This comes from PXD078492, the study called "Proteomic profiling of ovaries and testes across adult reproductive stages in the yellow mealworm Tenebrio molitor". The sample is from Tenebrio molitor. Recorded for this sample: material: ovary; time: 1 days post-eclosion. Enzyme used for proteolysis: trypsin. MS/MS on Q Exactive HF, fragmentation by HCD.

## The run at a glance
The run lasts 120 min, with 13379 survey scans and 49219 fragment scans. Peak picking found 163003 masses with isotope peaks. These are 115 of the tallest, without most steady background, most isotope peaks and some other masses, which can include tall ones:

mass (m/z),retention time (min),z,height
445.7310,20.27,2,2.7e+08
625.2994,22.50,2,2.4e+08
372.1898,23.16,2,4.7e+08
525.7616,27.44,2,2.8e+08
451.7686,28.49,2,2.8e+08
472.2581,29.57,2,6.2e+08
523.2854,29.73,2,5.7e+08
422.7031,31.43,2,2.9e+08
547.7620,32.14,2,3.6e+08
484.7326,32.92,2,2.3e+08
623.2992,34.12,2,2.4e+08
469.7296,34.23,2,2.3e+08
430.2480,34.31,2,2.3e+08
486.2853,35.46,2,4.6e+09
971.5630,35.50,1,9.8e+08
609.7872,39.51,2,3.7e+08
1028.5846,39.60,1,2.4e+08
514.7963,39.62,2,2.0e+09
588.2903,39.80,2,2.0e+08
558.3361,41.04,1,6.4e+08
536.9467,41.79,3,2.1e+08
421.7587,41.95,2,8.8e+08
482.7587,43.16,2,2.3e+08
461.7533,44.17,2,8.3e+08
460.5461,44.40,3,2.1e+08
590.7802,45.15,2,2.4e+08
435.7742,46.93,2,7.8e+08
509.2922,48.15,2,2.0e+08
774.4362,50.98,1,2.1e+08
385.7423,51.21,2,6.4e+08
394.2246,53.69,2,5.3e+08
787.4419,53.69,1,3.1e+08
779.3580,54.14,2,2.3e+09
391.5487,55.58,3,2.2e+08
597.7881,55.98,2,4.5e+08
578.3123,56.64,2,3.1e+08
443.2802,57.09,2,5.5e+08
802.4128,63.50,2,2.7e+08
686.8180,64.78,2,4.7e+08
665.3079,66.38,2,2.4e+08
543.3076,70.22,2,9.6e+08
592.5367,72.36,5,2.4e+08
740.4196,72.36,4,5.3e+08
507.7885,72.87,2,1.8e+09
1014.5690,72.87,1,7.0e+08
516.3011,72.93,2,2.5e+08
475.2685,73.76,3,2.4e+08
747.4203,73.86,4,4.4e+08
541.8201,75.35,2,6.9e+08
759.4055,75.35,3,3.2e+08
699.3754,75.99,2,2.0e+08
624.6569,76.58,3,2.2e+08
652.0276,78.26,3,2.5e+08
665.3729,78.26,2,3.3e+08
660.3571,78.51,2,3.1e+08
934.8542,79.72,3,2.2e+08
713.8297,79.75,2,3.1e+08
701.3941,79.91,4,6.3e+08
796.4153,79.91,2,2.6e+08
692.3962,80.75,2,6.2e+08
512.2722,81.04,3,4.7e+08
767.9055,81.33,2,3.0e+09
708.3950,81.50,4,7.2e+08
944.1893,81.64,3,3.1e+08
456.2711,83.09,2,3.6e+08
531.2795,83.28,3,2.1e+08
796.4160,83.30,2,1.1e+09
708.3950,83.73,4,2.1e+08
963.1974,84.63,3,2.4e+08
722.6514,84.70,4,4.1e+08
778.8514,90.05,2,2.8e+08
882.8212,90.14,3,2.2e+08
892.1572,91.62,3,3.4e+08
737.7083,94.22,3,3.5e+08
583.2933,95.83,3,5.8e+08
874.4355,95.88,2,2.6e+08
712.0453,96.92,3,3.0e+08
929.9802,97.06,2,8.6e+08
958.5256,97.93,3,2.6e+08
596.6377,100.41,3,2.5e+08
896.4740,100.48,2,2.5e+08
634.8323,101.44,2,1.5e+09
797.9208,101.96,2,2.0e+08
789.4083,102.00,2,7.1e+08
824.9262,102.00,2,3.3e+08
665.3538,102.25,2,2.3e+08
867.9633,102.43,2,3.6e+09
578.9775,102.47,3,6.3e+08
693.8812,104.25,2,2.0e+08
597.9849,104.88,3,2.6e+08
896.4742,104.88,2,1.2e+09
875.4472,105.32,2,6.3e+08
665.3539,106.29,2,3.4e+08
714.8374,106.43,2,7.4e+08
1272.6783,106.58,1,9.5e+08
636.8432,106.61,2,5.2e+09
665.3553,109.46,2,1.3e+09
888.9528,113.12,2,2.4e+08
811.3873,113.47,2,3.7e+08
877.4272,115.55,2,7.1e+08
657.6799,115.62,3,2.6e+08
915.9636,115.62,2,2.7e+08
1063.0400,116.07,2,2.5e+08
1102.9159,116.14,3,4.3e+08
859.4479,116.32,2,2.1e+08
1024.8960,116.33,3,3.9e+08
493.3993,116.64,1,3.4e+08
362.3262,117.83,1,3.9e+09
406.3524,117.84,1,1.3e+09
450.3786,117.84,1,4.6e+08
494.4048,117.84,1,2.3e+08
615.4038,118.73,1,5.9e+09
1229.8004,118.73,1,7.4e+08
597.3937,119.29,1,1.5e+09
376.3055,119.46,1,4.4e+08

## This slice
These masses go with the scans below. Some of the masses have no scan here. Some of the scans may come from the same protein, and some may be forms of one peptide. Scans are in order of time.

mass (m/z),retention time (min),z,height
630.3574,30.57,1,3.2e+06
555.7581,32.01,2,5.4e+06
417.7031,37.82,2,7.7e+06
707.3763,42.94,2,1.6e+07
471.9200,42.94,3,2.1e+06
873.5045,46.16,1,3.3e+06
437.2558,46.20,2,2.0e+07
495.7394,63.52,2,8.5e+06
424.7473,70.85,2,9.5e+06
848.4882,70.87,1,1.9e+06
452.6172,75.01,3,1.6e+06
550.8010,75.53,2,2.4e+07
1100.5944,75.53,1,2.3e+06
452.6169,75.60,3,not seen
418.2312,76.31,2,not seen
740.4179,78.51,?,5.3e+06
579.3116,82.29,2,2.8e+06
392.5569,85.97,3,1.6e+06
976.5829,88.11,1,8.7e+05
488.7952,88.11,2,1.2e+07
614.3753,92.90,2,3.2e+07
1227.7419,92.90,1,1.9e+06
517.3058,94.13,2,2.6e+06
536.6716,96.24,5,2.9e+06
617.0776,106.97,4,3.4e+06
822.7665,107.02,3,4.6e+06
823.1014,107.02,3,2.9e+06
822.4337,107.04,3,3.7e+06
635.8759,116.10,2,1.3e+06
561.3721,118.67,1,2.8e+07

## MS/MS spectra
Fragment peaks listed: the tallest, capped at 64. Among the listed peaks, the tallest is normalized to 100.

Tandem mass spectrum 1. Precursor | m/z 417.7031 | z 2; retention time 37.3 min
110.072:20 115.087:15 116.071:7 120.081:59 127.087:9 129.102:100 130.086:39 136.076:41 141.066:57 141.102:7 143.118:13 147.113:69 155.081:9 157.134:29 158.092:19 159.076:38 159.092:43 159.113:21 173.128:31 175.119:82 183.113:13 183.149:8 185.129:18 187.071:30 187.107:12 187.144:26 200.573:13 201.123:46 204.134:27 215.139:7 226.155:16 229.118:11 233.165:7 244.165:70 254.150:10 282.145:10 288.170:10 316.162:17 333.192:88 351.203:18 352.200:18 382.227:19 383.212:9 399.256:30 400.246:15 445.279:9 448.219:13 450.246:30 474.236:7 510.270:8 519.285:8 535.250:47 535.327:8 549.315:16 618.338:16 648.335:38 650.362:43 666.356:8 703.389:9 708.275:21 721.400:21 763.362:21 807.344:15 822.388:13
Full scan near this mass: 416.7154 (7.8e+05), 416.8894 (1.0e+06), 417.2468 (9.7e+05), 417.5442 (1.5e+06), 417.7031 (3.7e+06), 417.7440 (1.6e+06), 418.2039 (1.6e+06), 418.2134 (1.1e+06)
Candidate peptides:
  ADLSDWK: secure, 99%
Source protein: Death domain-containing protein (GEV33_011212, A0A8J6L931)
Annotation:
| m/z | ion |
|---|---|
| 129.102 | y1-H2O |
| 130.086 | y1-NH3 |
| 147.113 | y1 |
| 159.076 | a2 |
| 159.092 | imm W |
| 187.071 | b2 |
| 282.145 | b3-H2O |
| 316.162 | y2-NH3 |
| 333.192 | y2 |
| 448.219 | y3 |
| 535.250 | y4 |
| 648.335 | y5 |
| 763.362 | y6 |

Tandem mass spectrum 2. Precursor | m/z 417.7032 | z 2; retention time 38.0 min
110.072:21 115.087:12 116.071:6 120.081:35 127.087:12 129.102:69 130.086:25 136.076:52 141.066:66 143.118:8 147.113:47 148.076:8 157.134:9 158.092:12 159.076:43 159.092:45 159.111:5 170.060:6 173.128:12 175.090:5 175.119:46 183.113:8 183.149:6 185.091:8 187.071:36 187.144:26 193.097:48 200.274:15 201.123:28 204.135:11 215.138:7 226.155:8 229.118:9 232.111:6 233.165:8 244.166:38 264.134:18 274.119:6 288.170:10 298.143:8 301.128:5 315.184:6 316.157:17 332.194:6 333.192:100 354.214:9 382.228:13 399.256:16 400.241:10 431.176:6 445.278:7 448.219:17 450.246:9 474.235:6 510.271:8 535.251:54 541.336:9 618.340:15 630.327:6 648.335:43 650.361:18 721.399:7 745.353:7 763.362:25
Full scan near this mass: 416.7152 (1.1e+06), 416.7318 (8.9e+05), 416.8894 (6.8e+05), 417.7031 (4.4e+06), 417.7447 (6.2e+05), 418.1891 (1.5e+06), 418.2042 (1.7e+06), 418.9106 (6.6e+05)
The same precursor as scan 1. The peaks in common include that scan's b2, y1, y2, y3, y4, y5 and y6.
Candidate peptides:
  ADLSDWK: secure, 99%
Source protein: Death domain-containing protein (GEV33_011212, A0A8J6L931)
Annotation:
| m/z | ion |
|---|---|
| 129.102 | y1-H2O |
| 130.086 | y1-NH3 |
| 147.113 | y1 |
| 159.076 | a2 |
| 159.092 | imm W |
| 187.071 | b2 |
| 315.184 | y2-H2O |
| 316.157 | y5-NH3++ |
| 333.192 | y2 |
| 431.176 | int(DLSD) |
| 448.219 | y3 |
| 535.251 | y4 |
| 630.327 | y5-H2O |
| 648.335 | y5 |
| 745.353 | y6-H2O |
| 763.362 | y6 |

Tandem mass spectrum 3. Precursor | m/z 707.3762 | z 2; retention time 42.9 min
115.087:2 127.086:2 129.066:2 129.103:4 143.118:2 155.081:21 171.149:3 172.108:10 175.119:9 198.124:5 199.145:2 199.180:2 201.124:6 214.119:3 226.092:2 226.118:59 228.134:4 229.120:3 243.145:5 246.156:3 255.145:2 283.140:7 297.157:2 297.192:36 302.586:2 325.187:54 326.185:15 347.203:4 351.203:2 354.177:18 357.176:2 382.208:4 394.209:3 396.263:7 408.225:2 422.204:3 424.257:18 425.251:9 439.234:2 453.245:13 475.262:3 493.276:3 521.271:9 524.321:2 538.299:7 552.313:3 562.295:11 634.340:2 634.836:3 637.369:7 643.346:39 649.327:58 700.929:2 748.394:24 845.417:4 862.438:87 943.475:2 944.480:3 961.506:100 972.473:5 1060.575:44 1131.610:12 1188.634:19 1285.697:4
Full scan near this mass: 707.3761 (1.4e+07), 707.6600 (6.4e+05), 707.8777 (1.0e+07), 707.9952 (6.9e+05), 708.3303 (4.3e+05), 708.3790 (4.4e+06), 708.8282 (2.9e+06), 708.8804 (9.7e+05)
Candidate peptides:
  GAPGAVVNVSSQTAR: secure, 99%
Source protein: Death domain-containing protein (GEV33_011212, A0A8J6L931)
Annotation:
| m/z | ion |
|---|---|
| 127.086 | int(PG-CO) |
| 129.066 | b2 |
| 155.081 | int(PG) |
| 171.149 | int(VV-CO) |
| 175.119 | y1 |
| 198.124 | a3 |
| 199.145 | int(VV) |
| 214.119 | int(VN) |
| 226.118 | b3 |
| 228.134 | int(GAV) |
| 246.156 | y2 |
| 255.145 | a4 |
| 283.140 | b4 |
| 297.157 | int(APGA) |
| 325.187 | int(PGAV) |
| 326.185 | a5 |
| 347.203 | y3 |
| 354.177 | b5 |
| 424.257 | int(PGAVV) |
| 425.251 | a6 |
| 453.245 | b6 |
| 475.262 | y4 |
| 524.321 | a7 |
| 538.299 | int(PGAVVN) |
| 552.313 | b7 |
| 562.295 | y5 |
| 634.340 | y13-H2O++ |
| 634.836 | y13-NH3++ |
| 643.346 | y13++ |
| 649.327 | y6 |
| 748.394 | y7 |
| 845.417 | y8-NH3 |
| 862.438 | y8 |
| 944.480 | y9-NH3 |
| 961.506 | y9 |
| 1060.575 | y10 |
| 1131.610 | y11 |
| 1188.634 | y12 |

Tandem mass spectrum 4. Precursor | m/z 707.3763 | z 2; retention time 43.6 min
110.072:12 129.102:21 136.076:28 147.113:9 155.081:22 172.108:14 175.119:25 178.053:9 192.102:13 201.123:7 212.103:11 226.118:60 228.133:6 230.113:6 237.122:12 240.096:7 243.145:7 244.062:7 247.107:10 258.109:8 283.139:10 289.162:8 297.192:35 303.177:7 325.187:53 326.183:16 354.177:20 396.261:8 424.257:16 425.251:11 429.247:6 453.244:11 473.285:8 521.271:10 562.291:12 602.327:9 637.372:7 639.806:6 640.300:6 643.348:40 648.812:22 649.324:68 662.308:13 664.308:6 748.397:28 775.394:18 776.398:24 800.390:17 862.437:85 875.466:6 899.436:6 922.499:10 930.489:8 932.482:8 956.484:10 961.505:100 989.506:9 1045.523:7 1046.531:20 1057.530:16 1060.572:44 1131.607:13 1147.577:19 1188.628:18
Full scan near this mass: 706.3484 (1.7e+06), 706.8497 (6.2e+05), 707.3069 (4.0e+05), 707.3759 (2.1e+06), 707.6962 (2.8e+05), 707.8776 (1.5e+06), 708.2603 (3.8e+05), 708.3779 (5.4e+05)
The same precursor as scan 3. The peaks in common include that scan's y6, y7, y8, y9, y10, y11, y12 and y13++.
Candidate peptides:
  GAPGAVVNVSSQTAR: secure, 99%
Source protein: Death domain-containing protein (GEV33_011212, A0A8J6L931)
Annotation:
| m/z | ion |
|---|---|
| 155.081 | int(PG) |
| 175.119 | y1 |
| 212.103 | int(QT-H2O) |
| 226.118 | b3 |
| 228.133 | int(GAV) |
| 230.113 | int(QT) |
| 283.139 | b4 |
| 325.187 | int(PGAV) |
| 326.183 | a5 |
| 354.177 | b5 |
| 424.257 | int(PGAVV) |
| 425.251 | a6 |
| 453.244 | b6 |
| 562.291 | y5 |
| 643.348 | y13++ |
| 649.324 | y6 |
| 748.397 | y7 |
| 862.437 | y8 |
| 961.505 | y9 |
| 1060.572 | y10 |
| 1131.607 | y11 |
| 1188.628 | y12 |

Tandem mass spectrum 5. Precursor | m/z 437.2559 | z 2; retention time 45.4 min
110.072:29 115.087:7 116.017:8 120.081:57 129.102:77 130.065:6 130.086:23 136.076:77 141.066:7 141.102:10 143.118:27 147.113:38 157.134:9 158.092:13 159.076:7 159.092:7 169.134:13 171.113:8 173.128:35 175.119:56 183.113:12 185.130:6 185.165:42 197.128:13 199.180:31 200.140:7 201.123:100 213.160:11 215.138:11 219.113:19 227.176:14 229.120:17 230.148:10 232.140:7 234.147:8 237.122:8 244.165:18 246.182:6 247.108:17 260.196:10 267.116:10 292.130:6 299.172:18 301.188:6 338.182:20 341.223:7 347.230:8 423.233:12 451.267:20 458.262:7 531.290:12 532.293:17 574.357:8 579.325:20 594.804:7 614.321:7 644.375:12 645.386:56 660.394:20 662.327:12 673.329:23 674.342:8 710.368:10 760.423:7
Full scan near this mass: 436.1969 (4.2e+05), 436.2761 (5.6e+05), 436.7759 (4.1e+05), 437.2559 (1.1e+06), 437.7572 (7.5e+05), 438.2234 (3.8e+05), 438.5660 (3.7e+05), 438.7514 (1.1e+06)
Candidate peptides:
  DIAVQLSK: probable, 95%
Source protein: Death domain-containing protein (GEV33_011212, A0A8J6L931)
Annotation:
| m/z | ion |
|---|---|
| 129.102 | y1-H2O |
| 130.086 | y1-NH3 |
| 147.113 | y1 |
| 201.123 | a2 |
| 229.120 | b2 |
| 234.147 | y2 |
| 299.172 | int(AVQ) |
| 347.230 | y3 |
| 458.262 | y4-NH3 |
| 574.357 | y5 |
| 645.386 | y6 |
| 710.368 | b7-NH3 |

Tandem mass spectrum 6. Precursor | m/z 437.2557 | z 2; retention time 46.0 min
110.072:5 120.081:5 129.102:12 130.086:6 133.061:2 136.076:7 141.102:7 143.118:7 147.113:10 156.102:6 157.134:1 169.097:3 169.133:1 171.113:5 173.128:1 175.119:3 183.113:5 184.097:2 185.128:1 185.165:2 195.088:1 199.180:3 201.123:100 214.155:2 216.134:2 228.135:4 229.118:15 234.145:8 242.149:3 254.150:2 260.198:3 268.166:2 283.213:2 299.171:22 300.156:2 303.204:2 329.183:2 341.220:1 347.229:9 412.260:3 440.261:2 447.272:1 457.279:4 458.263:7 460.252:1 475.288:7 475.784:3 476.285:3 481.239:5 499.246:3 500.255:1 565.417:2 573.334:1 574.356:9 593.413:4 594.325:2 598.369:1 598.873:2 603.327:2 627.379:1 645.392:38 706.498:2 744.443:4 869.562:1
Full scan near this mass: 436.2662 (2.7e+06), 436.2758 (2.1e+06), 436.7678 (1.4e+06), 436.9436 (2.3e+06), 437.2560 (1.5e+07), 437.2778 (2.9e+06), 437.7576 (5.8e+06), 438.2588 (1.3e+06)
Same precursor as scan 5. Recurring here: that scan's b2, y1, y2, y3, y5 and y6.
Candidate peptides:
  DIAVQLSK: secure, 99%
Source protein: Death domain-containing protein (GEV33_011212, A0A8J6L931)
Annotation:
| m/z | ion |
|---|---|
| 129.102 | y1-H2O |
| 130.086 | y1-NH3 |
| 143.118 | int(AV-CO) |
| 147.113 | y1 |
| 157.134 | int(IA-CO) |
| 171.113 | int(AV) |
| 185.128 | int(IA) |
| 201.123 | a2 |
| 214.155 | int(QL-CO) |
| 216.134 | y2-H2O |
| 228.135 | int(VQ) |
| 229.118 | b2 |
| 234.145 | y2 |
| 242.149 | int(QL) |
| 299.171 | int(AVQ) |
| 300.156 | b3 |
| 329.183 | int(QLS) |
| 341.220 | int(VQL) |
| 347.229 | y3 |
| 457.279 | y4-H2O |
| 458.263 | y4-NH3 |
| 475.288 | y4 |
| 574.356 | y5 |
| 627.379 | y6-H2O |
| 645.392 | y6 |

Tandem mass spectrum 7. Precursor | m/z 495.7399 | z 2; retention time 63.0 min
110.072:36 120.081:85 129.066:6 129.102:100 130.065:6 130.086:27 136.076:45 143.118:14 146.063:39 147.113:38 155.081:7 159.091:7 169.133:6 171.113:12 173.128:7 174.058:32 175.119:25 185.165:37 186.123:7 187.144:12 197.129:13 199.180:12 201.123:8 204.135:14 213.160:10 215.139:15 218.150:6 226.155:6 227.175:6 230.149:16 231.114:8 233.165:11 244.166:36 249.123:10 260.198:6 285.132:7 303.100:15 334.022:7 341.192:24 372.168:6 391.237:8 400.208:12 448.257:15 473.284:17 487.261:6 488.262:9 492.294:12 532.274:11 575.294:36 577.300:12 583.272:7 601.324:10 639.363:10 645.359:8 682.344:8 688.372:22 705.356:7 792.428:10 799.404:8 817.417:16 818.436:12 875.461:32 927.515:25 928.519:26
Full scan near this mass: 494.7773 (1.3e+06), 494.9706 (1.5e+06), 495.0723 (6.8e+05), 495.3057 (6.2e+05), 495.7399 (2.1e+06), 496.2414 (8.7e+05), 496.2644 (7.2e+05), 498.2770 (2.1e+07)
Candidate peptides:
  (ac)-MEISFHGK: secure, 99%
Source protein: Death domain-containing protein (GEV33_011212, A0A8J6L931)
Annotation:
| m/z | ion |
|---|---|
| 110.072 | imm H |
| 120.081 | imm F |
| 129.102 | y1-H2O |
| 130.086 | y1-NH3 |
| 146.063 | a1 |
| 147.113 | y1 |
| 174.058 | b1 |
| 186.123 | y2-H2O |
| 204.135 | y2 |
| 303.100 | b2 |
| 341.192 | y3 |
| 372.168 | int(SFH) |
| 400.208 | y7-H2O++ |
| 488.262 | y4 |
| 575.294 | y5 |
| 688.372 | y6 |
| 799.404 | y7-H2O |
| 817.417 | y7 |

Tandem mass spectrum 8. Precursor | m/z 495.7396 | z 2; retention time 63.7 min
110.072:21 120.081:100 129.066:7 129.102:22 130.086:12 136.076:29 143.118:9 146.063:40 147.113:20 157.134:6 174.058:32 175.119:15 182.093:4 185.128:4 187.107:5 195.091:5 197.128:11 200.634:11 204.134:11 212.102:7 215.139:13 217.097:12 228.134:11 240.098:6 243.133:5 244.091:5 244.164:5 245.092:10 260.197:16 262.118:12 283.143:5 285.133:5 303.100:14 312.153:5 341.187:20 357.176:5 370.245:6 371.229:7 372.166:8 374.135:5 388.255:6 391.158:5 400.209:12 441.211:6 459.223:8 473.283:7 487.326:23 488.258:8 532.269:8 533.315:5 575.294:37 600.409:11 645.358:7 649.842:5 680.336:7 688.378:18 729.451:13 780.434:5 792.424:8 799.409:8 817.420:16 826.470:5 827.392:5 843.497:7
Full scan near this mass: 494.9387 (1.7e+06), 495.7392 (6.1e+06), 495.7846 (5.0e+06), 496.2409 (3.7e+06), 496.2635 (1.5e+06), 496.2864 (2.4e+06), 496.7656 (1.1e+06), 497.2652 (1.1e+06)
Same precursor as scan 7. Shared peaks include that scan's b1, b2, y1, y2, y4, y5, y6 and y7.
Candidate peptides:
  (ac)-MEISFHGK: secure, 99%
Source protein: Death domain-containing protein (GEV33_011212, A0A8J6L931)
Annotation:
| m/z | ion |
|---|---|
| 110.072 | imm H |
| 120.081 | imm F |
| 129.102 | y1-H2O |
| 130.086 | y1-NH3 |
| 146.063 | a1 |
| 147.113 | y1 |
| 174.058 | b1 |
| 187.107 | y2-NH3 |
| 204.134 | y2 |
| 215.139 | int(EI-CO) |
| 243.133 | int(EI) |
| 285.133 | int(FH) |
| 303.100 | b2 |
| 372.166 | int(SFH) |
| 400.209 | y7-H2O++ |
| 488.258 | y4 |
| 575.294 | y5 |
| 688.378 | y6 |
| 799.409 | y7-H2O |
| 817.420 | y7 |

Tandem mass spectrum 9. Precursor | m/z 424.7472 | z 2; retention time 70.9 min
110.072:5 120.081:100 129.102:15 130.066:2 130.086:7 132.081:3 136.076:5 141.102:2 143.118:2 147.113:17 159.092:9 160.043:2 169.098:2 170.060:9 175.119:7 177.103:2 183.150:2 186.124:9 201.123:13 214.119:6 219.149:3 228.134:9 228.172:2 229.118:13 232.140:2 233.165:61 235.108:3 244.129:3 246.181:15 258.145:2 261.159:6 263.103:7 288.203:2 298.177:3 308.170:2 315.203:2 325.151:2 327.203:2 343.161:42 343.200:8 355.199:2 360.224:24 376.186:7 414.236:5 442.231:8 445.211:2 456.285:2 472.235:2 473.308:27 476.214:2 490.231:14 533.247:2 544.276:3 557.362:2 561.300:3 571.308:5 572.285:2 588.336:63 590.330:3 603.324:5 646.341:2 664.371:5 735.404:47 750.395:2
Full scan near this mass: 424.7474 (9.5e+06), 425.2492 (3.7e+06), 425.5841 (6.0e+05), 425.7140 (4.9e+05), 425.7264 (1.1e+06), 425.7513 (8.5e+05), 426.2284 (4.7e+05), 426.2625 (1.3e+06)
Candidate peptides:
  LFDINVK: secure, 98%
Source protein: Death domain-containing protein (GEV33_011212, A0A8J6L931)
Annotation:
| m/z | ion |
|---|---|
| 120.081 | imm F |
| 129.102 | y1-H2O |
| 130.086 | y1-NH3 |
| 147.113 | y1 |
| 186.124 | int(NV-CO) |
| 201.123 | int(DI-CO) |
| 214.119 | int(NV) |
| 228.134 | int(IN) |
| 228.172 | y2-H2O |
| 229.118 | int(DI) |
| 233.165 | a2 |
| 235.108 | int(FD-CO) |
| 246.181 | y2 |
| 261.159 | b2 |
| 263.103 | int(FD) |
| 327.203 | int(INV) |
| 343.161 | int(DIN) |
| 343.200 | y3-NH3 |
| 360.224 | y3 |
| 376.186 | b3 |
| 442.231 | int(DINV) |
| 456.285 | y4-NH3 |
| 473.308 | y4 |
| 490.231 | int(FDIN) |
| 571.308 | y5-NH3 |
| 588.336 | y5 |
| 735.404 | y6 |

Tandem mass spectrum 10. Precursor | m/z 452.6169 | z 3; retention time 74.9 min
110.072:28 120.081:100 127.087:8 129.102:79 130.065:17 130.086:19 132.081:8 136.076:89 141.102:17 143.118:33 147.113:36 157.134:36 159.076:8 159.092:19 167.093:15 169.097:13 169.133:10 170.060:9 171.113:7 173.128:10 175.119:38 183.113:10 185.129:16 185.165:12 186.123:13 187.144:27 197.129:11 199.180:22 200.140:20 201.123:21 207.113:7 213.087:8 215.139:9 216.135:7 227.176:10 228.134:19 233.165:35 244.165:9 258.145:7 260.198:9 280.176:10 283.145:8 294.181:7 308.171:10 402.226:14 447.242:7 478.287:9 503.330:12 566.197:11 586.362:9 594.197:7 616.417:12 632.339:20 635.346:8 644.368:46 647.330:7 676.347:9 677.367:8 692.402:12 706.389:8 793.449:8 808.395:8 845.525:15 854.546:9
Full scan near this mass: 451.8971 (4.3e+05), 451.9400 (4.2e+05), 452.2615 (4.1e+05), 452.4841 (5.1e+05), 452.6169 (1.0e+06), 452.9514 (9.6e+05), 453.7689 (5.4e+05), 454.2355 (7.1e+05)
Candidate peptides:
  ALINVTQIVTRK: probable, 90%
Source protein: Death domain-containing protein (GEV33_011212, A0A8J6L931)
Annotation:
| m/z | ion |
|---|---|
| 129.102 | y1-H2O |
| 130.086 | y1-NH3 |
| 147.113 | y1 |
| 157.134 | a2 |
| 185.129 | b2 |
| 503.330 | y4 |
| 586.362 | y10++ |
| 616.417 | y5 |
| 845.525 | y7 |

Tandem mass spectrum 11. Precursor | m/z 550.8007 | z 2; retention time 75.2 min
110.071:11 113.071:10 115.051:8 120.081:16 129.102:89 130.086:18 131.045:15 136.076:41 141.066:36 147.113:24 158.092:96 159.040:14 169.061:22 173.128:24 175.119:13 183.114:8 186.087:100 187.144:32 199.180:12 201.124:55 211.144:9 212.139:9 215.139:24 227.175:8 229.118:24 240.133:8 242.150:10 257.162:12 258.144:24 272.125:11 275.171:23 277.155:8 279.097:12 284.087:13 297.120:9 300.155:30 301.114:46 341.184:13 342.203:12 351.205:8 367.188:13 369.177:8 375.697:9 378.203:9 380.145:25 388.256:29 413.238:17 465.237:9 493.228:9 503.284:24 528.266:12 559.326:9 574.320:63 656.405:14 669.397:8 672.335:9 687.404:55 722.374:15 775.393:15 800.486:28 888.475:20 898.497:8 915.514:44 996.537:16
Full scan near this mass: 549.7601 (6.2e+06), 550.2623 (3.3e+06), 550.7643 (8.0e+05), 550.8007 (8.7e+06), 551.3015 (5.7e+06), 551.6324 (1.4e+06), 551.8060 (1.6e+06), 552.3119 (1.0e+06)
Candidate peptides:
  NADLLADLQK: secure, 99%
Source protein: Death domain-containing protein (GEV33_011212, A0A8J6L931)
Annotation:
| m/z | ion |
|---|---|
| 129.102 | y1-H2O |
| 130.086 | y1-NH3 |
| 147.113 | y1 |
| 158.092 | a2 |
| 169.061 | b2-NH3 |
| 186.087 | b2 |
| 199.180 | int(LL-CO) |
| 201.124 | int(DL-CO) |
| 227.175 | int(LL) |
| 229.118 | int(DL) |
| 242.150 | int(LQ) |
| 257.162 | y2-H2O |
| 258.144 | y2-NH3 |
| 275.171 | y2 |
| 284.087 | b3-NH3 |
| 300.155 | int(ADL) |
| 301.114 | b3 |
| 342.203 | int(DLL) |
| 388.256 | y3 |
| 413.238 | int(ADLL) |
| 503.284 | y4 |
| 574.320 | y5 |
| 669.397 | y6-H2O |
| 687.404 | y6 |
| 800.486 | y7 |
| 915.514 | y8 |

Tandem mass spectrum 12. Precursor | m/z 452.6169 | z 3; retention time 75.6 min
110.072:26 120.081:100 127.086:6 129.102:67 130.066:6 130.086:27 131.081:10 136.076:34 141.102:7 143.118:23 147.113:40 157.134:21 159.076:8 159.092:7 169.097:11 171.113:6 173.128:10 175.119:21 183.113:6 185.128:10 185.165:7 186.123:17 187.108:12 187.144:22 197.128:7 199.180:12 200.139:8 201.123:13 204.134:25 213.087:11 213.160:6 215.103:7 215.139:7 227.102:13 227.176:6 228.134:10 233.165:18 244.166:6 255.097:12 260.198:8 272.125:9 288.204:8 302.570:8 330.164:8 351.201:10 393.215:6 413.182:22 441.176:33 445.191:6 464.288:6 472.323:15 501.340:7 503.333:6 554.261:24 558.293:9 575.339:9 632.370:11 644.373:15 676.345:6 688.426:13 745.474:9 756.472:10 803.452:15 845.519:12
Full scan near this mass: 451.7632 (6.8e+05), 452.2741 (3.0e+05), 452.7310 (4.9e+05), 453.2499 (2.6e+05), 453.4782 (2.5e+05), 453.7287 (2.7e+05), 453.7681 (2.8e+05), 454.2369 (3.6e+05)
The same precursor as scan 10. The peaks in common include scan 10's b2, y1, y4 and y7.
Candidate peptides:
  ALINVTQIVTRK: probable, 90%
Source protein: Death domain-containing protein (GEV33_011212, A0A8J6L931)
Annotation:
| m/z | ion |
|---|---|
| 129.102 | y1-H2O |
| 130.086 | y1-NH3 |
| 147.113 | y1 |
| 157.134 | a2 |
| 185.128 | b2 |
| 464.288 | y8-NH3++ |
| 503.333 | y4 |
| 845.519 | y7 |

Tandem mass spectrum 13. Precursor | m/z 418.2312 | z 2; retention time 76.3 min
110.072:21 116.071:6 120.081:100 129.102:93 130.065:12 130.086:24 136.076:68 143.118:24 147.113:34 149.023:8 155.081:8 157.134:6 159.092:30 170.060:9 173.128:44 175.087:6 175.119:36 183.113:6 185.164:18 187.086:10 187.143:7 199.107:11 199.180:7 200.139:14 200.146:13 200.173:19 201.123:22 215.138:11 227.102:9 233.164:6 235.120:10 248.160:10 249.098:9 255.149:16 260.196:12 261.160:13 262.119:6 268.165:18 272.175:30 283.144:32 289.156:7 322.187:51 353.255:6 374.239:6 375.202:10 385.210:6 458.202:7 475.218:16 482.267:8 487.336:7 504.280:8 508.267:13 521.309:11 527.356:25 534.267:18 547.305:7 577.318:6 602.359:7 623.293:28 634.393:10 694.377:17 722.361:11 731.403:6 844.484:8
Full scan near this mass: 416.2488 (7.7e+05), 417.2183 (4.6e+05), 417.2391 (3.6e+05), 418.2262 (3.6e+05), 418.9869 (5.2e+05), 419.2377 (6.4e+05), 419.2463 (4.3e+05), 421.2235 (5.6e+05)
Candidate peptides: no peptide assigned

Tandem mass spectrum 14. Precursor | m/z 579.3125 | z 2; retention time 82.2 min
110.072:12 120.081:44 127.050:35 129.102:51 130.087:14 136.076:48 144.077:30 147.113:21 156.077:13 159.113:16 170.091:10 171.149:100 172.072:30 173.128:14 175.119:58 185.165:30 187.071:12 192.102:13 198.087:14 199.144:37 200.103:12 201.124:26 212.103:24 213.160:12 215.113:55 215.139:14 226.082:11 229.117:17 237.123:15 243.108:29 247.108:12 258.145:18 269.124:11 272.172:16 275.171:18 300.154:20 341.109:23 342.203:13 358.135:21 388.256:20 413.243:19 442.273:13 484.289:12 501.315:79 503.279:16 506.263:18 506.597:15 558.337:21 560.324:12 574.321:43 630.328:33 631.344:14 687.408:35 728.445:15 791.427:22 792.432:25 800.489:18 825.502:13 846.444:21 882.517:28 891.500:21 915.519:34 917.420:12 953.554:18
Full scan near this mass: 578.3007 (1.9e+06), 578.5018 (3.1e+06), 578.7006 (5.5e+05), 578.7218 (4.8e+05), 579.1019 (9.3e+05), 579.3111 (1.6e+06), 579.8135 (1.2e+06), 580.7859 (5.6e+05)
Compared with scan 11, the neutral mass is about 57.02 Da heavier. The peaks in common include that scan's y1, y2, y3, y4, y5, y6, y7 and y8. Moved by the same mass: scan 11's b2 to 243.108, b3 to 358.135.
Candidate peptides:
  (cam)-NADLLADLQK: favoured, 80%
Source protein: Death domain-containing protein (GEV33_011212, A0A8J6L931), if the peptide is right
Annotation:
| m/z | ion |
|---|---|
| 129.102 | y1-H2O |
| 130.087 | y1-NH3 |
| 144.077 | a1 |
| 147.113 | y1 |
| 172.072 | b1 |
| 215.113 | a2 |
| 226.082 | b2-NH3 |
| 243.108 | b2 |
| 258.145 | y2-NH3 |
| 275.171 | y2 |
| 300.154 | int(ADL) |
| 341.109 | b3-NH3 |
| 342.203 | int(DLL) |
| 358.135 | b3 |
| 388.256 | y3 |
| 413.243 | int(ADLL) |
| 503.279 | y4 |
| 574.321 | y5 |
| 687.408 | y6 |
| 800.489 | y7 |
| 915.519 | y8 |

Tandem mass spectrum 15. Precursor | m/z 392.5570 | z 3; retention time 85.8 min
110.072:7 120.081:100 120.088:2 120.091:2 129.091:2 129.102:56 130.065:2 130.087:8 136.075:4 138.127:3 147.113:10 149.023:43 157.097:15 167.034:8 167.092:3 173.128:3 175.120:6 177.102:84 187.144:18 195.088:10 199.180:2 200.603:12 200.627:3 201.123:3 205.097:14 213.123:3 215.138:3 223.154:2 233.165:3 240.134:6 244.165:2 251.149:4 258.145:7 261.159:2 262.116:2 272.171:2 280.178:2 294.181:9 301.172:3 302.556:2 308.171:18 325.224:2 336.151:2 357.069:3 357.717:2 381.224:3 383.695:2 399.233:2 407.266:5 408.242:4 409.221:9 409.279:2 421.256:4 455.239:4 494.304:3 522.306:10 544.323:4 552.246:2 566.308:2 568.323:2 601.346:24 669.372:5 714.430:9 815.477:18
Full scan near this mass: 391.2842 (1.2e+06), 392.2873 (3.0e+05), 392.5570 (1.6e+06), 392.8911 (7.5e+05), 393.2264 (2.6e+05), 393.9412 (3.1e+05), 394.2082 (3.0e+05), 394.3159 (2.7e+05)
Candidate peptides:
  GFGVTLGHIFK: secure, 99%
Source protein: 4Fe-4S ferredoxin-type domain-containing protein (GEV33_014795, A0A8J6GXM5)
Annotation:
| m/z | ion |
|---|---|
| 110.072 | imm H |
| 120.081 | imm F |
| 129.102 | y1-H2O |
| 130.087 | y1-NH3 |
| 147.113 | y1 |
| 157.097 | int(GV) |
| 167.092 | int(GH-CO) |
| 173.128 | int(VT-CO) |
| 177.102 | a2 |
| 187.144 | int(TL-CO) |
| 195.088 | int(GH) |
| 201.123 | int(VT) |
| 205.097 | b2 |
| 215.138 | int(TL) |
| 223.154 | int(HI-CO) |
| 233.165 | int(IF-CO) |
| 240.134 | int(GVT-H2O) |
| 251.149 | int(HI) |
| 258.145 | int(GVT) |
| 261.159 | int(IF) |
| 262.116 | b3 |
| 294.181 | y2 |
| 308.171 | int(LGH) |
| 357.717 | y6++ |
| 399.233 | y7-H2O++ |
| 407.266 | y3 |
| 408.242 | y7++ |
| 409.221 | int(TLGH) |
| 421.256 | int(LGHI) |
| 455.239 | int(GHIF) |
| 544.323 | y4 |
| 601.346 | y5 |
| 714.430 | y6 |
| 815.477 | y7 |

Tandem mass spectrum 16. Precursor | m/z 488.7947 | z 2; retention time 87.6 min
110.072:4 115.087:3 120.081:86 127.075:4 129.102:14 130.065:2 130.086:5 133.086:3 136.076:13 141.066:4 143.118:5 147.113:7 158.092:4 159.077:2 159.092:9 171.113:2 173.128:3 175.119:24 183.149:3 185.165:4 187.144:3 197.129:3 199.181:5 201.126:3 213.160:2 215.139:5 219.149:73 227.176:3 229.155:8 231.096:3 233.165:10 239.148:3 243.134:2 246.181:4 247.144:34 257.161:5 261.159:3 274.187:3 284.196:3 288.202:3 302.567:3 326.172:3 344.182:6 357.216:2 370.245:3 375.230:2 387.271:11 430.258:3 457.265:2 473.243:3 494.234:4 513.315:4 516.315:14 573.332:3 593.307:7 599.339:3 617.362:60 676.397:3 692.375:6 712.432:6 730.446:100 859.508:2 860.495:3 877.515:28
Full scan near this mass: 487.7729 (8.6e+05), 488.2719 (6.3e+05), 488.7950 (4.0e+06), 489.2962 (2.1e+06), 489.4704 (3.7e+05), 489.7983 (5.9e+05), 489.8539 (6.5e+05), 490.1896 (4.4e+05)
Candidate peptides:
  VFLTELVR: secure, 99%
Source protein: 4Fe-4S ferredoxin-type domain-containing protein (GEV33_014795, A0A8J6GXM5)
Annotation:
| m/z | ion |
|---|---|
| 120.081 | imm F |
| 158.092 | y1-NH3 |
| 175.119 | y1 |
| 185.165 | int(LV-CO) |
| 187.144 | int(LT-CO) |
| 197.129 | int(LT-H2O) |
| 213.160 | int(LV) |
| 215.139 | int(LT) |
| 219.149 | a2 |
| 231.096 | int(TE) |
| 233.165 | int(FL-CO) |
| 243.134 | int(EL) |
| 247.144 | b2 |
| 257.161 | y2-NH3 |
| 261.159 | int(FL) |
| 274.187 | y2 |
| 326.172 | int(LTE-H2O) |
| 344.182 | int(LTE) |
| 357.216 | y6-NH3++ |
| 370.245 | y3-NH3 |
| 387.271 | y3 |
| 430.258 | y7-H2O++ |
| 457.265 | int(LTEL) |
| 516.315 | y4 |
| 617.362 | y5 |
| 712.432 | y6-H2O |
| 730.446 | y6 |
| 859.508 | y7-H2O |
| 860.495 | y7-NH3 |
| 877.515 | y7 |

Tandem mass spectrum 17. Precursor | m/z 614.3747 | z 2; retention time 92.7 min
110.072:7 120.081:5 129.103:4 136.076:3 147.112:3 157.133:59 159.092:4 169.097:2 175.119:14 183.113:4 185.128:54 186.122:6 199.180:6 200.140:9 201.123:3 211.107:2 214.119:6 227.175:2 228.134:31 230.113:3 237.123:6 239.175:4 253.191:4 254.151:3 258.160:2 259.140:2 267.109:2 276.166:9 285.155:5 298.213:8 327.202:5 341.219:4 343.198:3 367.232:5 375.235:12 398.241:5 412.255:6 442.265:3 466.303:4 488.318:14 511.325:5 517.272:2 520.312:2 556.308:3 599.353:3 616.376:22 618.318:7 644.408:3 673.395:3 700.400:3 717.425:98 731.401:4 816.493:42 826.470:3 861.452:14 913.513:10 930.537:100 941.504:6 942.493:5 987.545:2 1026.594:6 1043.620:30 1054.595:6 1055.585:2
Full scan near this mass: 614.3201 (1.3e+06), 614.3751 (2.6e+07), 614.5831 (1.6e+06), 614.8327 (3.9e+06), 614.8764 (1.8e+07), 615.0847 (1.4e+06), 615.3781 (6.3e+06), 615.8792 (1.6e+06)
Relative to scan 10, this peptide measures about 128.09 Da lighter. Recurring here: scan 10's b2. Moved by the same mass: that scan's y4 to 375.235 (y3 here), y5 to 488.318 (y4 here), y7 to 717.425 (y6 here).
Candidate peptides:
  ALINVTQIVTR: secure, 99%
Source protein: Death domain-containing protein (GEV33_011212, A0A8J6L931)
Annotation:
| m/z | ion |
|---|---|
| 157.133 | a2 |
| 175.119 | y1 |
| 183.113 | int(VT-H2O) |
| 185.128 | b2 |
| 186.122 | int(NV-CO) |
| 199.180 | int(LI-CO) |
| 200.140 | int(IN-CO) |
| 201.123 | int(VT) |
| 214.119 | int(NV) |
| 227.175 | int(LI) |
| 228.134 | int(IN) |
| 230.113 | int(TQ) |
| 259.140 | y2-NH3 |
| 276.166 | y2 |
| 298.213 | b3 |
| 327.202 | int(INV) |
| 341.219 | int(LIN) |
| 343.198 | int(TQI) |
| 375.235 | y3 |
| 412.255 | b4 |
| 442.265 | int(VTQI) |
| 488.318 | y4 |
| 511.325 | b5 |
| 599.353 | y5-NH3 |
| 616.376 | y5 |
| 700.400 | y6-NH3 |
| 717.425 | y6 |
| 816.493 | y7 |
| 913.513 | y8-NH3 |
| 930.537 | y8 |
| 1026.594 | y9-NH3 |
| 1043.620 | y9 |

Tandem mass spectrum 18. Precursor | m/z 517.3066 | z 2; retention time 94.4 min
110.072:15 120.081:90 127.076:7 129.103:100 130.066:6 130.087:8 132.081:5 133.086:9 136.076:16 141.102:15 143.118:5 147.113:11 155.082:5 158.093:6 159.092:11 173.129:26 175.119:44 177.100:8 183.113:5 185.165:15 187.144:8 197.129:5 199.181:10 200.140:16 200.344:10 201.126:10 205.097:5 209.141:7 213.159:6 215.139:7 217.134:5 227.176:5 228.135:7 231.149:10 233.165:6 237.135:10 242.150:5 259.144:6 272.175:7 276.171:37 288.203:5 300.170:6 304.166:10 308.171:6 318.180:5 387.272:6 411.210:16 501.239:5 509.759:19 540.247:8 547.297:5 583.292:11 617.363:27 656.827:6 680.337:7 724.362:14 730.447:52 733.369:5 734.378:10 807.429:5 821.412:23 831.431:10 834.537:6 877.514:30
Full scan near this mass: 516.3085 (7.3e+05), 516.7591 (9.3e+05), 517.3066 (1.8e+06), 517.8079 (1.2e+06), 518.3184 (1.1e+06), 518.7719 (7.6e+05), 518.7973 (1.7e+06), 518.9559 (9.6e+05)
Relative to scan 16, the neutral mass is about 57.02 Da heavier. Recurring here: scan 16's y1, y3, y5, y6 and y7. Shifted by that mass: that scan's b2 to 304.166.
Candidate peptides:
  (cam)-VFLTELVR: probable, 85%
Source protein: 4Fe-4S ferredoxin-type domain-containing protein (GEV33_014795, A0A8J6GXM5)
Annotation:
| m/z | ion |
|---|---|
| 120.081 | imm F |
| 129.103 | a1 |
| 158.093 | y1-NH3 |
| 175.119 | y1 |
| 185.165 | int(LV-CO) |
| 187.144 | int(LT-CO) |
| 197.129 | int(LT-H2O) |
| 213.159 | int(LV) |
| 215.139 | int(LT) |
| 276.171 | a2 |
| 304.166 | b2 |
| 387.272 | y3 |
| 617.363 | y5 |
| 730.447 | y6 |
| 877.514 | y7 |

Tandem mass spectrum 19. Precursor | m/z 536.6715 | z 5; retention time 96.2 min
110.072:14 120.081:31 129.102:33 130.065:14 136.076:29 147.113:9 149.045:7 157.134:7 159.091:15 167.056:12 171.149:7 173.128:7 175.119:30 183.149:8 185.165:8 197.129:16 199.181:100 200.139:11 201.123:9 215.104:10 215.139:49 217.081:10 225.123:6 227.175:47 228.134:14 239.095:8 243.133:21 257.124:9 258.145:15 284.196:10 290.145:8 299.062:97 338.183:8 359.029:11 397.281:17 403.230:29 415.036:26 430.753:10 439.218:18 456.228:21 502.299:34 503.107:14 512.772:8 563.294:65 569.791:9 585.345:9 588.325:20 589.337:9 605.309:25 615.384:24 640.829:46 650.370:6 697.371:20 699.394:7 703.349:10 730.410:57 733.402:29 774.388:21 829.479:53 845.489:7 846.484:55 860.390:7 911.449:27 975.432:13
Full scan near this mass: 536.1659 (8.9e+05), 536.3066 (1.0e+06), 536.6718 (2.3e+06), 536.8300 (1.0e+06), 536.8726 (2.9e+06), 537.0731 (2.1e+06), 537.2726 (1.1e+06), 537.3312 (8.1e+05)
Candidate peptides:
  LLNNGDKWESEIAANIHADHLYR: secure, 99%
Source protein: 4Fe-4S ferredoxin-type domain-containing protein (GEV33_014795, A0A8J6GXM5)
Annotation:
| m/z | ion |
|---|---|
| 110.072 | imm H |
| 136.076 | imm Y |
| 159.091 | imm W |
| 175.119 | y1 |
| 199.181 | a2 |
| 227.175 | b2 |
| 257.124 | int(AAN) |
| 338.183 | y2 |
| 456.228 | y7++ |
| 512.772 | y8++ |
| 569.791 | y9++ |
| 588.325 | y4 |
| 605.309 | y10++ |
| 640.829 | y11++ |
| 697.371 | y12++ |
| 703.349 | y5 |
| 774.388 | y6 |
| 911.449 | y7 |

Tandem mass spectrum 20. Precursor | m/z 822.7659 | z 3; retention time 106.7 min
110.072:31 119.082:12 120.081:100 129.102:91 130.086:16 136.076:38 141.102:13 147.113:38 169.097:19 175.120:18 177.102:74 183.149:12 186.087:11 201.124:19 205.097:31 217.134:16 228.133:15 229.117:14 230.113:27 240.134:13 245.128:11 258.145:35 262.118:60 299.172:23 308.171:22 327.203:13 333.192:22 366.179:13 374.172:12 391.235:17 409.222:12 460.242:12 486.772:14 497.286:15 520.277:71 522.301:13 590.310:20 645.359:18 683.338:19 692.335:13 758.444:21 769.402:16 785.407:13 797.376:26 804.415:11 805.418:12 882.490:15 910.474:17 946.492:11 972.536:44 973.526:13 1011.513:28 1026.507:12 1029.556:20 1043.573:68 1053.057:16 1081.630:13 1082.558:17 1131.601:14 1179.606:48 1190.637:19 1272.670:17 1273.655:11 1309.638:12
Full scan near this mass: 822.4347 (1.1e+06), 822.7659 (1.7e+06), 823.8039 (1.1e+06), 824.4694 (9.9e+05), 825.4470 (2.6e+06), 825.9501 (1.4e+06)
Candidate peptides:
  GFGVTLGHIFKEPATINYPFEK via the M+1 peak: secure, 99%
Source protein: 4Fe-4S ferredoxin-type domain-containing protein (GEV33_014795, A0A8J6GXM5)
Annotation:
| m/z | ion |
|---|---|
| 110.072 | imm H |
| 120.081 | imm F |
| 129.102 | y1-H2O |
| 130.086 | y1-NH3 |
| 136.076 | imm Y |
| 141.102 | int(PA-CO) |
| 147.113 | y1 |
| 169.097 | int(PA) |
| 177.102 | a2 |
| 201.124 | int(VT) |
| 205.097 | b2 |
| 217.134 | int(PF-CO) |
| 228.133 | int(IN) |
| 245.128 | int(PF) |
| 258.145 | y2-H2O |
| 262.118 | b3 |
| 308.171 | int(LGH) |
| 374.172 | int(PFE) |
| 409.222 | int(TLGH) |
| 520.277 | y4 |
| 590.310 | y10++ |
| 683.338 | y5 |
| 769.402 | b8 |
| 797.376 | y6 |
| 882.490 | b9 |
| 910.474 | y7 |
| 973.526 | b18++ |
| 1011.513 | y8 |
| 1029.556 | b10 |
| 1053.057 | y18++ |
| 1082.558 | y9 |
| 1179.606 | y10 |

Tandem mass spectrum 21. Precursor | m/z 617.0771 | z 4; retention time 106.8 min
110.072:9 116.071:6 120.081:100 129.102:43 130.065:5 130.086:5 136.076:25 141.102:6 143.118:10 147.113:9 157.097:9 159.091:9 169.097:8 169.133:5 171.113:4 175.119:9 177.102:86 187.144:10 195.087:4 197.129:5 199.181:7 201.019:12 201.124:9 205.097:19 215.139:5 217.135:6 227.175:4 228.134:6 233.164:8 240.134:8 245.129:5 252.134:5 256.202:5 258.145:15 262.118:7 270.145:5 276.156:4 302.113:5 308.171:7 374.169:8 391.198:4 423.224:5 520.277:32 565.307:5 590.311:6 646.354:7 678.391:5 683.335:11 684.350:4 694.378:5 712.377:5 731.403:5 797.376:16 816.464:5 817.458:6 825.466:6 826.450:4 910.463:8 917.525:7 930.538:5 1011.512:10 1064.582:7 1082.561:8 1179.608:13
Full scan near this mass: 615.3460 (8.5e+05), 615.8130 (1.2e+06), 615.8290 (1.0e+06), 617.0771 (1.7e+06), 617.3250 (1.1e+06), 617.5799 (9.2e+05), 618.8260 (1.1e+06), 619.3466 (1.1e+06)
Against scan 15, this peptide measures about 1289.63 Da heavier. Shared peaks include that scan's b2, b3 and y1.
Candidate peptides:
  GFGVTLGHIFKEPATINYPFEK: secure, 99%
Source protein: 4Fe-4S ferredoxin-type domain-containing protein (GEV33_014795, A0A8J6GXM5)
Annotation:
| m/z | ion |
|---|---|
| 110.072 | imm H |
| 120.081 | imm F |
| 129.102 | y1-H2O |
| 130.086 | y1-NH3 |
| 136.076 | imm Y |
| 141.102 | int(PA-CO) |
| 143.118 | int(LG-CO) |
| 147.113 | y1 |
| 157.097 | int(GV) |
| 169.097 | int(PA) |
| 171.113 | int(LG) |
| 177.102 | a2 |
| 187.144 | int(TL-CO) |
| 195.087 | int(GH) |
| 197.129 | int(TL-H2O) |
| 201.124 | int(VT) |
| 205.097 | b2 |
| 215.139 | int(TL) |
| 217.135 | int(PF-CO) |
| 228.134 | int(IN) |
| 245.129 | int(PF) |
| 252.134 | int(PAT-H2O) |
| 258.145 | y2-H2O |
| 262.118 | b3 |
| 270.145 | int(PAT) |
| 276.156 | y2 |
| 308.171 | int(LGH) |
| 374.169 | int(PFE) |
| 391.198 | int(INY) |
| 423.224 | y3 |
| 520.277 | y4 |
| 590.311 | y10++ |
| 683.335 | y5 |
| 797.376 | y6 |
| 826.450 | b16-NH3++ |
| 910.463 | y7 |
| 1011.512 | y8 |
| 1082.561 | y9 |
| 1179.608 | y10 |

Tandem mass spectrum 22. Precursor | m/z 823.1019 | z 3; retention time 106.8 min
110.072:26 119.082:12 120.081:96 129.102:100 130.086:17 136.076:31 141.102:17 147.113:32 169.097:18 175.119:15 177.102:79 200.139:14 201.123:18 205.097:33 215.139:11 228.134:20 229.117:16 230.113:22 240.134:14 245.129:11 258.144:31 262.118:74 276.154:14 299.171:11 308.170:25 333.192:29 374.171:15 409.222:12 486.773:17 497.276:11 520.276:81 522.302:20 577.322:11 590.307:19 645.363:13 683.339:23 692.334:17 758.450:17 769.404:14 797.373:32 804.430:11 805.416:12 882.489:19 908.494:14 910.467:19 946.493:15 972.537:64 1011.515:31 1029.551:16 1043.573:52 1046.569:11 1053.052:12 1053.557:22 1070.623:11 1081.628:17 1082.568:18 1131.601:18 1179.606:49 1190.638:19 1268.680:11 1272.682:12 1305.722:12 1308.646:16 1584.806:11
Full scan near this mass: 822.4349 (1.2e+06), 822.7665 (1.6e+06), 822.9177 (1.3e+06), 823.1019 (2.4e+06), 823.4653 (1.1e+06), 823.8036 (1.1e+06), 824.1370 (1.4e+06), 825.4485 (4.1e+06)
Candidate peptides:
  GFGVTLGHIFKEPATINYPFEK via the M+2 peak: secure, 99%
Source protein: 4Fe-4S ferredoxin-type domain-containing protein (GEV33_014795, A0A8J6GXM5)
Annotation:
| m/z | ion |
|---|---|
| 110.072 | imm H |
| 120.081 | imm F |
| 129.102 | y1-H2O |
| 130.086 | y1-NH3 |
| 136.076 | imm Y |
| 141.102 | int(PA-CO) |
| 147.113 | y1 |
| 169.097 | int(PA) |
| 177.102 | a2 |
| 200.139 | int(IN-CO) |
| 201.123 | int(VT) |
| 205.097 | b2 |
| 215.139 | int(TL) |
| 228.134 | int(IN) |
| 245.129 | int(PF) |
| 258.144 | y2-H2O |
| 262.118 | b3 |
| 276.154 | y2 |
| 308.170 | int(LGH) |
| 374.171 | int(PFE) |
| 409.222 | int(TLGH) |
| 520.276 | y4 |
| 590.307 | y10++ |
| 683.339 | y5 |
| 769.404 | b8 |
| 882.489 | b9 |
| 910.467 | y7 |
| 1011.515 | y8 |
| 1029.551 | b10 |
| 1053.052 | y18++ |
| 1053.557 | y18++ 13C |
| 1179.606 | y10 |
| 1268.680 | b12-H2O |
| 1308.646 | y11 |

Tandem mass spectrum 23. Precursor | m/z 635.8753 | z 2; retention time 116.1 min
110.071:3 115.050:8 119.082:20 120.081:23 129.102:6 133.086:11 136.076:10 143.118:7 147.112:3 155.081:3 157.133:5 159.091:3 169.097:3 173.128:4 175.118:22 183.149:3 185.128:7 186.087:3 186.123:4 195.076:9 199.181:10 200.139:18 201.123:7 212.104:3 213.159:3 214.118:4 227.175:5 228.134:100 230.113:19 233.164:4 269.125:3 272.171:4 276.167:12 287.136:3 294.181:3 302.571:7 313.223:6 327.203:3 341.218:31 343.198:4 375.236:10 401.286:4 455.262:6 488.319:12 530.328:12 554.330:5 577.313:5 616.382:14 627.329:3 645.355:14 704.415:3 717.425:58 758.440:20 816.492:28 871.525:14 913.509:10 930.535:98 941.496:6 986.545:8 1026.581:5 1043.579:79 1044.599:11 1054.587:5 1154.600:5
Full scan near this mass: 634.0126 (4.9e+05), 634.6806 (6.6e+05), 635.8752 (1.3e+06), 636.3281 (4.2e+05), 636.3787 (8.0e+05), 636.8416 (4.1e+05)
Compared with scan 17, the neutral mass is about 43.00 Da heavier. Recurring here: scan 17's y1, y2, y3, y4, y5, y6, y7 and y8. Shifted by that mass: scan 17's b2 to 228.134, b3 to 341.218, b4 to 455.262, b5 to 554.330.
Candidate peptides:
  (carb)-ALINVTQIVTR: probable, 90%
Source protein: Death domain-containing protein (GEV33_011212, A0A8J6L931)
Annotation:
| m/z | ion |
|---|---|
| 115.050 | b1 |
| 173.128 | int(VT-CO) |
| 175.118 | y1 |
| 186.123 | int(NV-CO) |
| 199.181 | int(LI-CO) |
| 200.139 | a2 |
| 201.123 | int(VT) |
| 212.104 | int(TQ-H2O) |
| 213.159 | int(IV) |
| 214.118 | int(NV) |
| 227.175 | int(LI) |
| 228.134 | b2 |
| 230.113 | int(TQ) |
| 276.167 | y2 |
| 313.223 | a3 |
| 327.203 | int(INV) |
| 341.218 | b3 |
| 343.198 | int(TQI) |
| 375.236 | y3 |
| 455.262 | b4 |
| 488.319 | y4 |
| 554.330 | b5 |
| 616.382 | y5 |
| 717.425 | y6 |
| 816.492 | y7 |
| 913.509 | y8-NH3 |
| 930.535 | y8 |

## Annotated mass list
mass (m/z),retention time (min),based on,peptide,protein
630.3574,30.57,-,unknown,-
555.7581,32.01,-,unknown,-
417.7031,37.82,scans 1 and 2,ADLSDWK,Death domain-containing protein (A0A8J6L931)
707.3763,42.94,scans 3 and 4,GAPGAVVNVSSQTAR,Death domain-containing protein (A0A8J6L931)
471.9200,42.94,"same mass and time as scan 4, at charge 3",GAPGAVVNVSSQTAR,Death domain-containing protein (A0A8J6L931)
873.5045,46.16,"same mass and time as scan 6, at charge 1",DIAVQLSK,Death domain-containing protein (A0A8J6L931)
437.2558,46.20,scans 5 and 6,DIAVQLSK,Death domain-containing protein (A0A8J6L931)
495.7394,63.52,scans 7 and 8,(ac)-MEISFHGK,Death domain-containing protein (A0A8J6L931)
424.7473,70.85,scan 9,LFDINVK,Death domain-containing protein (A0A8J6L931)
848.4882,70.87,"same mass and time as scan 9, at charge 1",LFDINVK,Death domain-containing protein (A0A8J6L931)
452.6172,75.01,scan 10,ALINVTQIVTRK,Death domain-containing protein (A0A8J6L931)
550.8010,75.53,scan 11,NADLLADLQK,Death domain-containing protein (A0A8J6L931)
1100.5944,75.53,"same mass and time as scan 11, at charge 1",NADLLADLQK,Death domain-containing protein (A0A8J6L931)
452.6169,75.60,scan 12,ALINVTQIVTRK,Death domain-containing protein (A0A8J6L931)
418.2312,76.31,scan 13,unknown,-
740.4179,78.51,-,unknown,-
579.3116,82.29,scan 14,(cam)-NADLLADLQK (uncertain),"Death domain-containing protein (A0A8J6L931), if the peptide is right"
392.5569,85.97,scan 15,GFGVTLGHIFK,4Fe-4S ferredoxin-type domain-containing protein (A0A8J6GXM5)
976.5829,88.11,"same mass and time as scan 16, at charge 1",VFLTELVR,4Fe-4S ferredoxin-type domain-containing protein (A0A8J6GXM5)
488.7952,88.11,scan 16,VFLTELVR,4Fe-4S ferredoxin-type domain-containing protein (A0A8J6GXM5)
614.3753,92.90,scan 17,ALINVTQIVTR,Death domain-containing protein (A0A8J6L931)
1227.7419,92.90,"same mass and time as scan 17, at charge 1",ALINVTQIVTR,Death domain-containing protein (A0A8J6L931)
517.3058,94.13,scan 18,(cam)-VFLTELVR,4Fe-4S ferredoxin-type domain-containing protein (A0A8J6GXM5)
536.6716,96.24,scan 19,LLNNGDKWESEIAANIHADHLYR,4Fe-4S ferredoxin-type domain-containing protein (A0A8J6GXM5)
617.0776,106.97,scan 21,GFGVTLGHIFKEPATINYPFEK,4Fe-4S ferredoxin-type domain-containing protein (A0A8J6GXM5)
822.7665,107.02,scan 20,GFGVTLGHIFKEPATINYPFEK via the M+1 peak,4Fe-4S ferredoxin-type domain-containing protein (A0A8J6GXM5)
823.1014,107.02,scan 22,GFGVTLGHIFKEPATINYPFEK via the M+2 peak,4Fe-4S ferredoxin-type domain-containing protein (A0A8J6GXM5)
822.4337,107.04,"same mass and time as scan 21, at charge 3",GFGVTLGHIFKEPATINYPFEK,4Fe-4S ferredoxin-type domain-containing protein (A0A8J6GXM5)
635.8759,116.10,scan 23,(carb)-ALINVTQIVTR,Death domain-containing protein (A0A8J6L931)
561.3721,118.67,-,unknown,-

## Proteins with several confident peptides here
- Scans 1, 2, 3, 4, 5, 6, 7, 8, 9, 10, 11, 12, 17 and 23: 8 peptides of Death domain-containing protein (GEV33_011212, A0A8J6L931). These scans cover residues 1-8, 22-29, 40-49, 59-65, 103-121 and 126-140 of its 1466 residues. Scan 14 may belong here too.
- Scans 15, 16, 18, 19, 20, 21 and 22: 4 peptides of 4Fe-4S ferredoxin-type domain-containing protein (GEV33_014795, A0A8J6GXM5). These scans cover residues 14-43 and 143-165 of its 165 residues.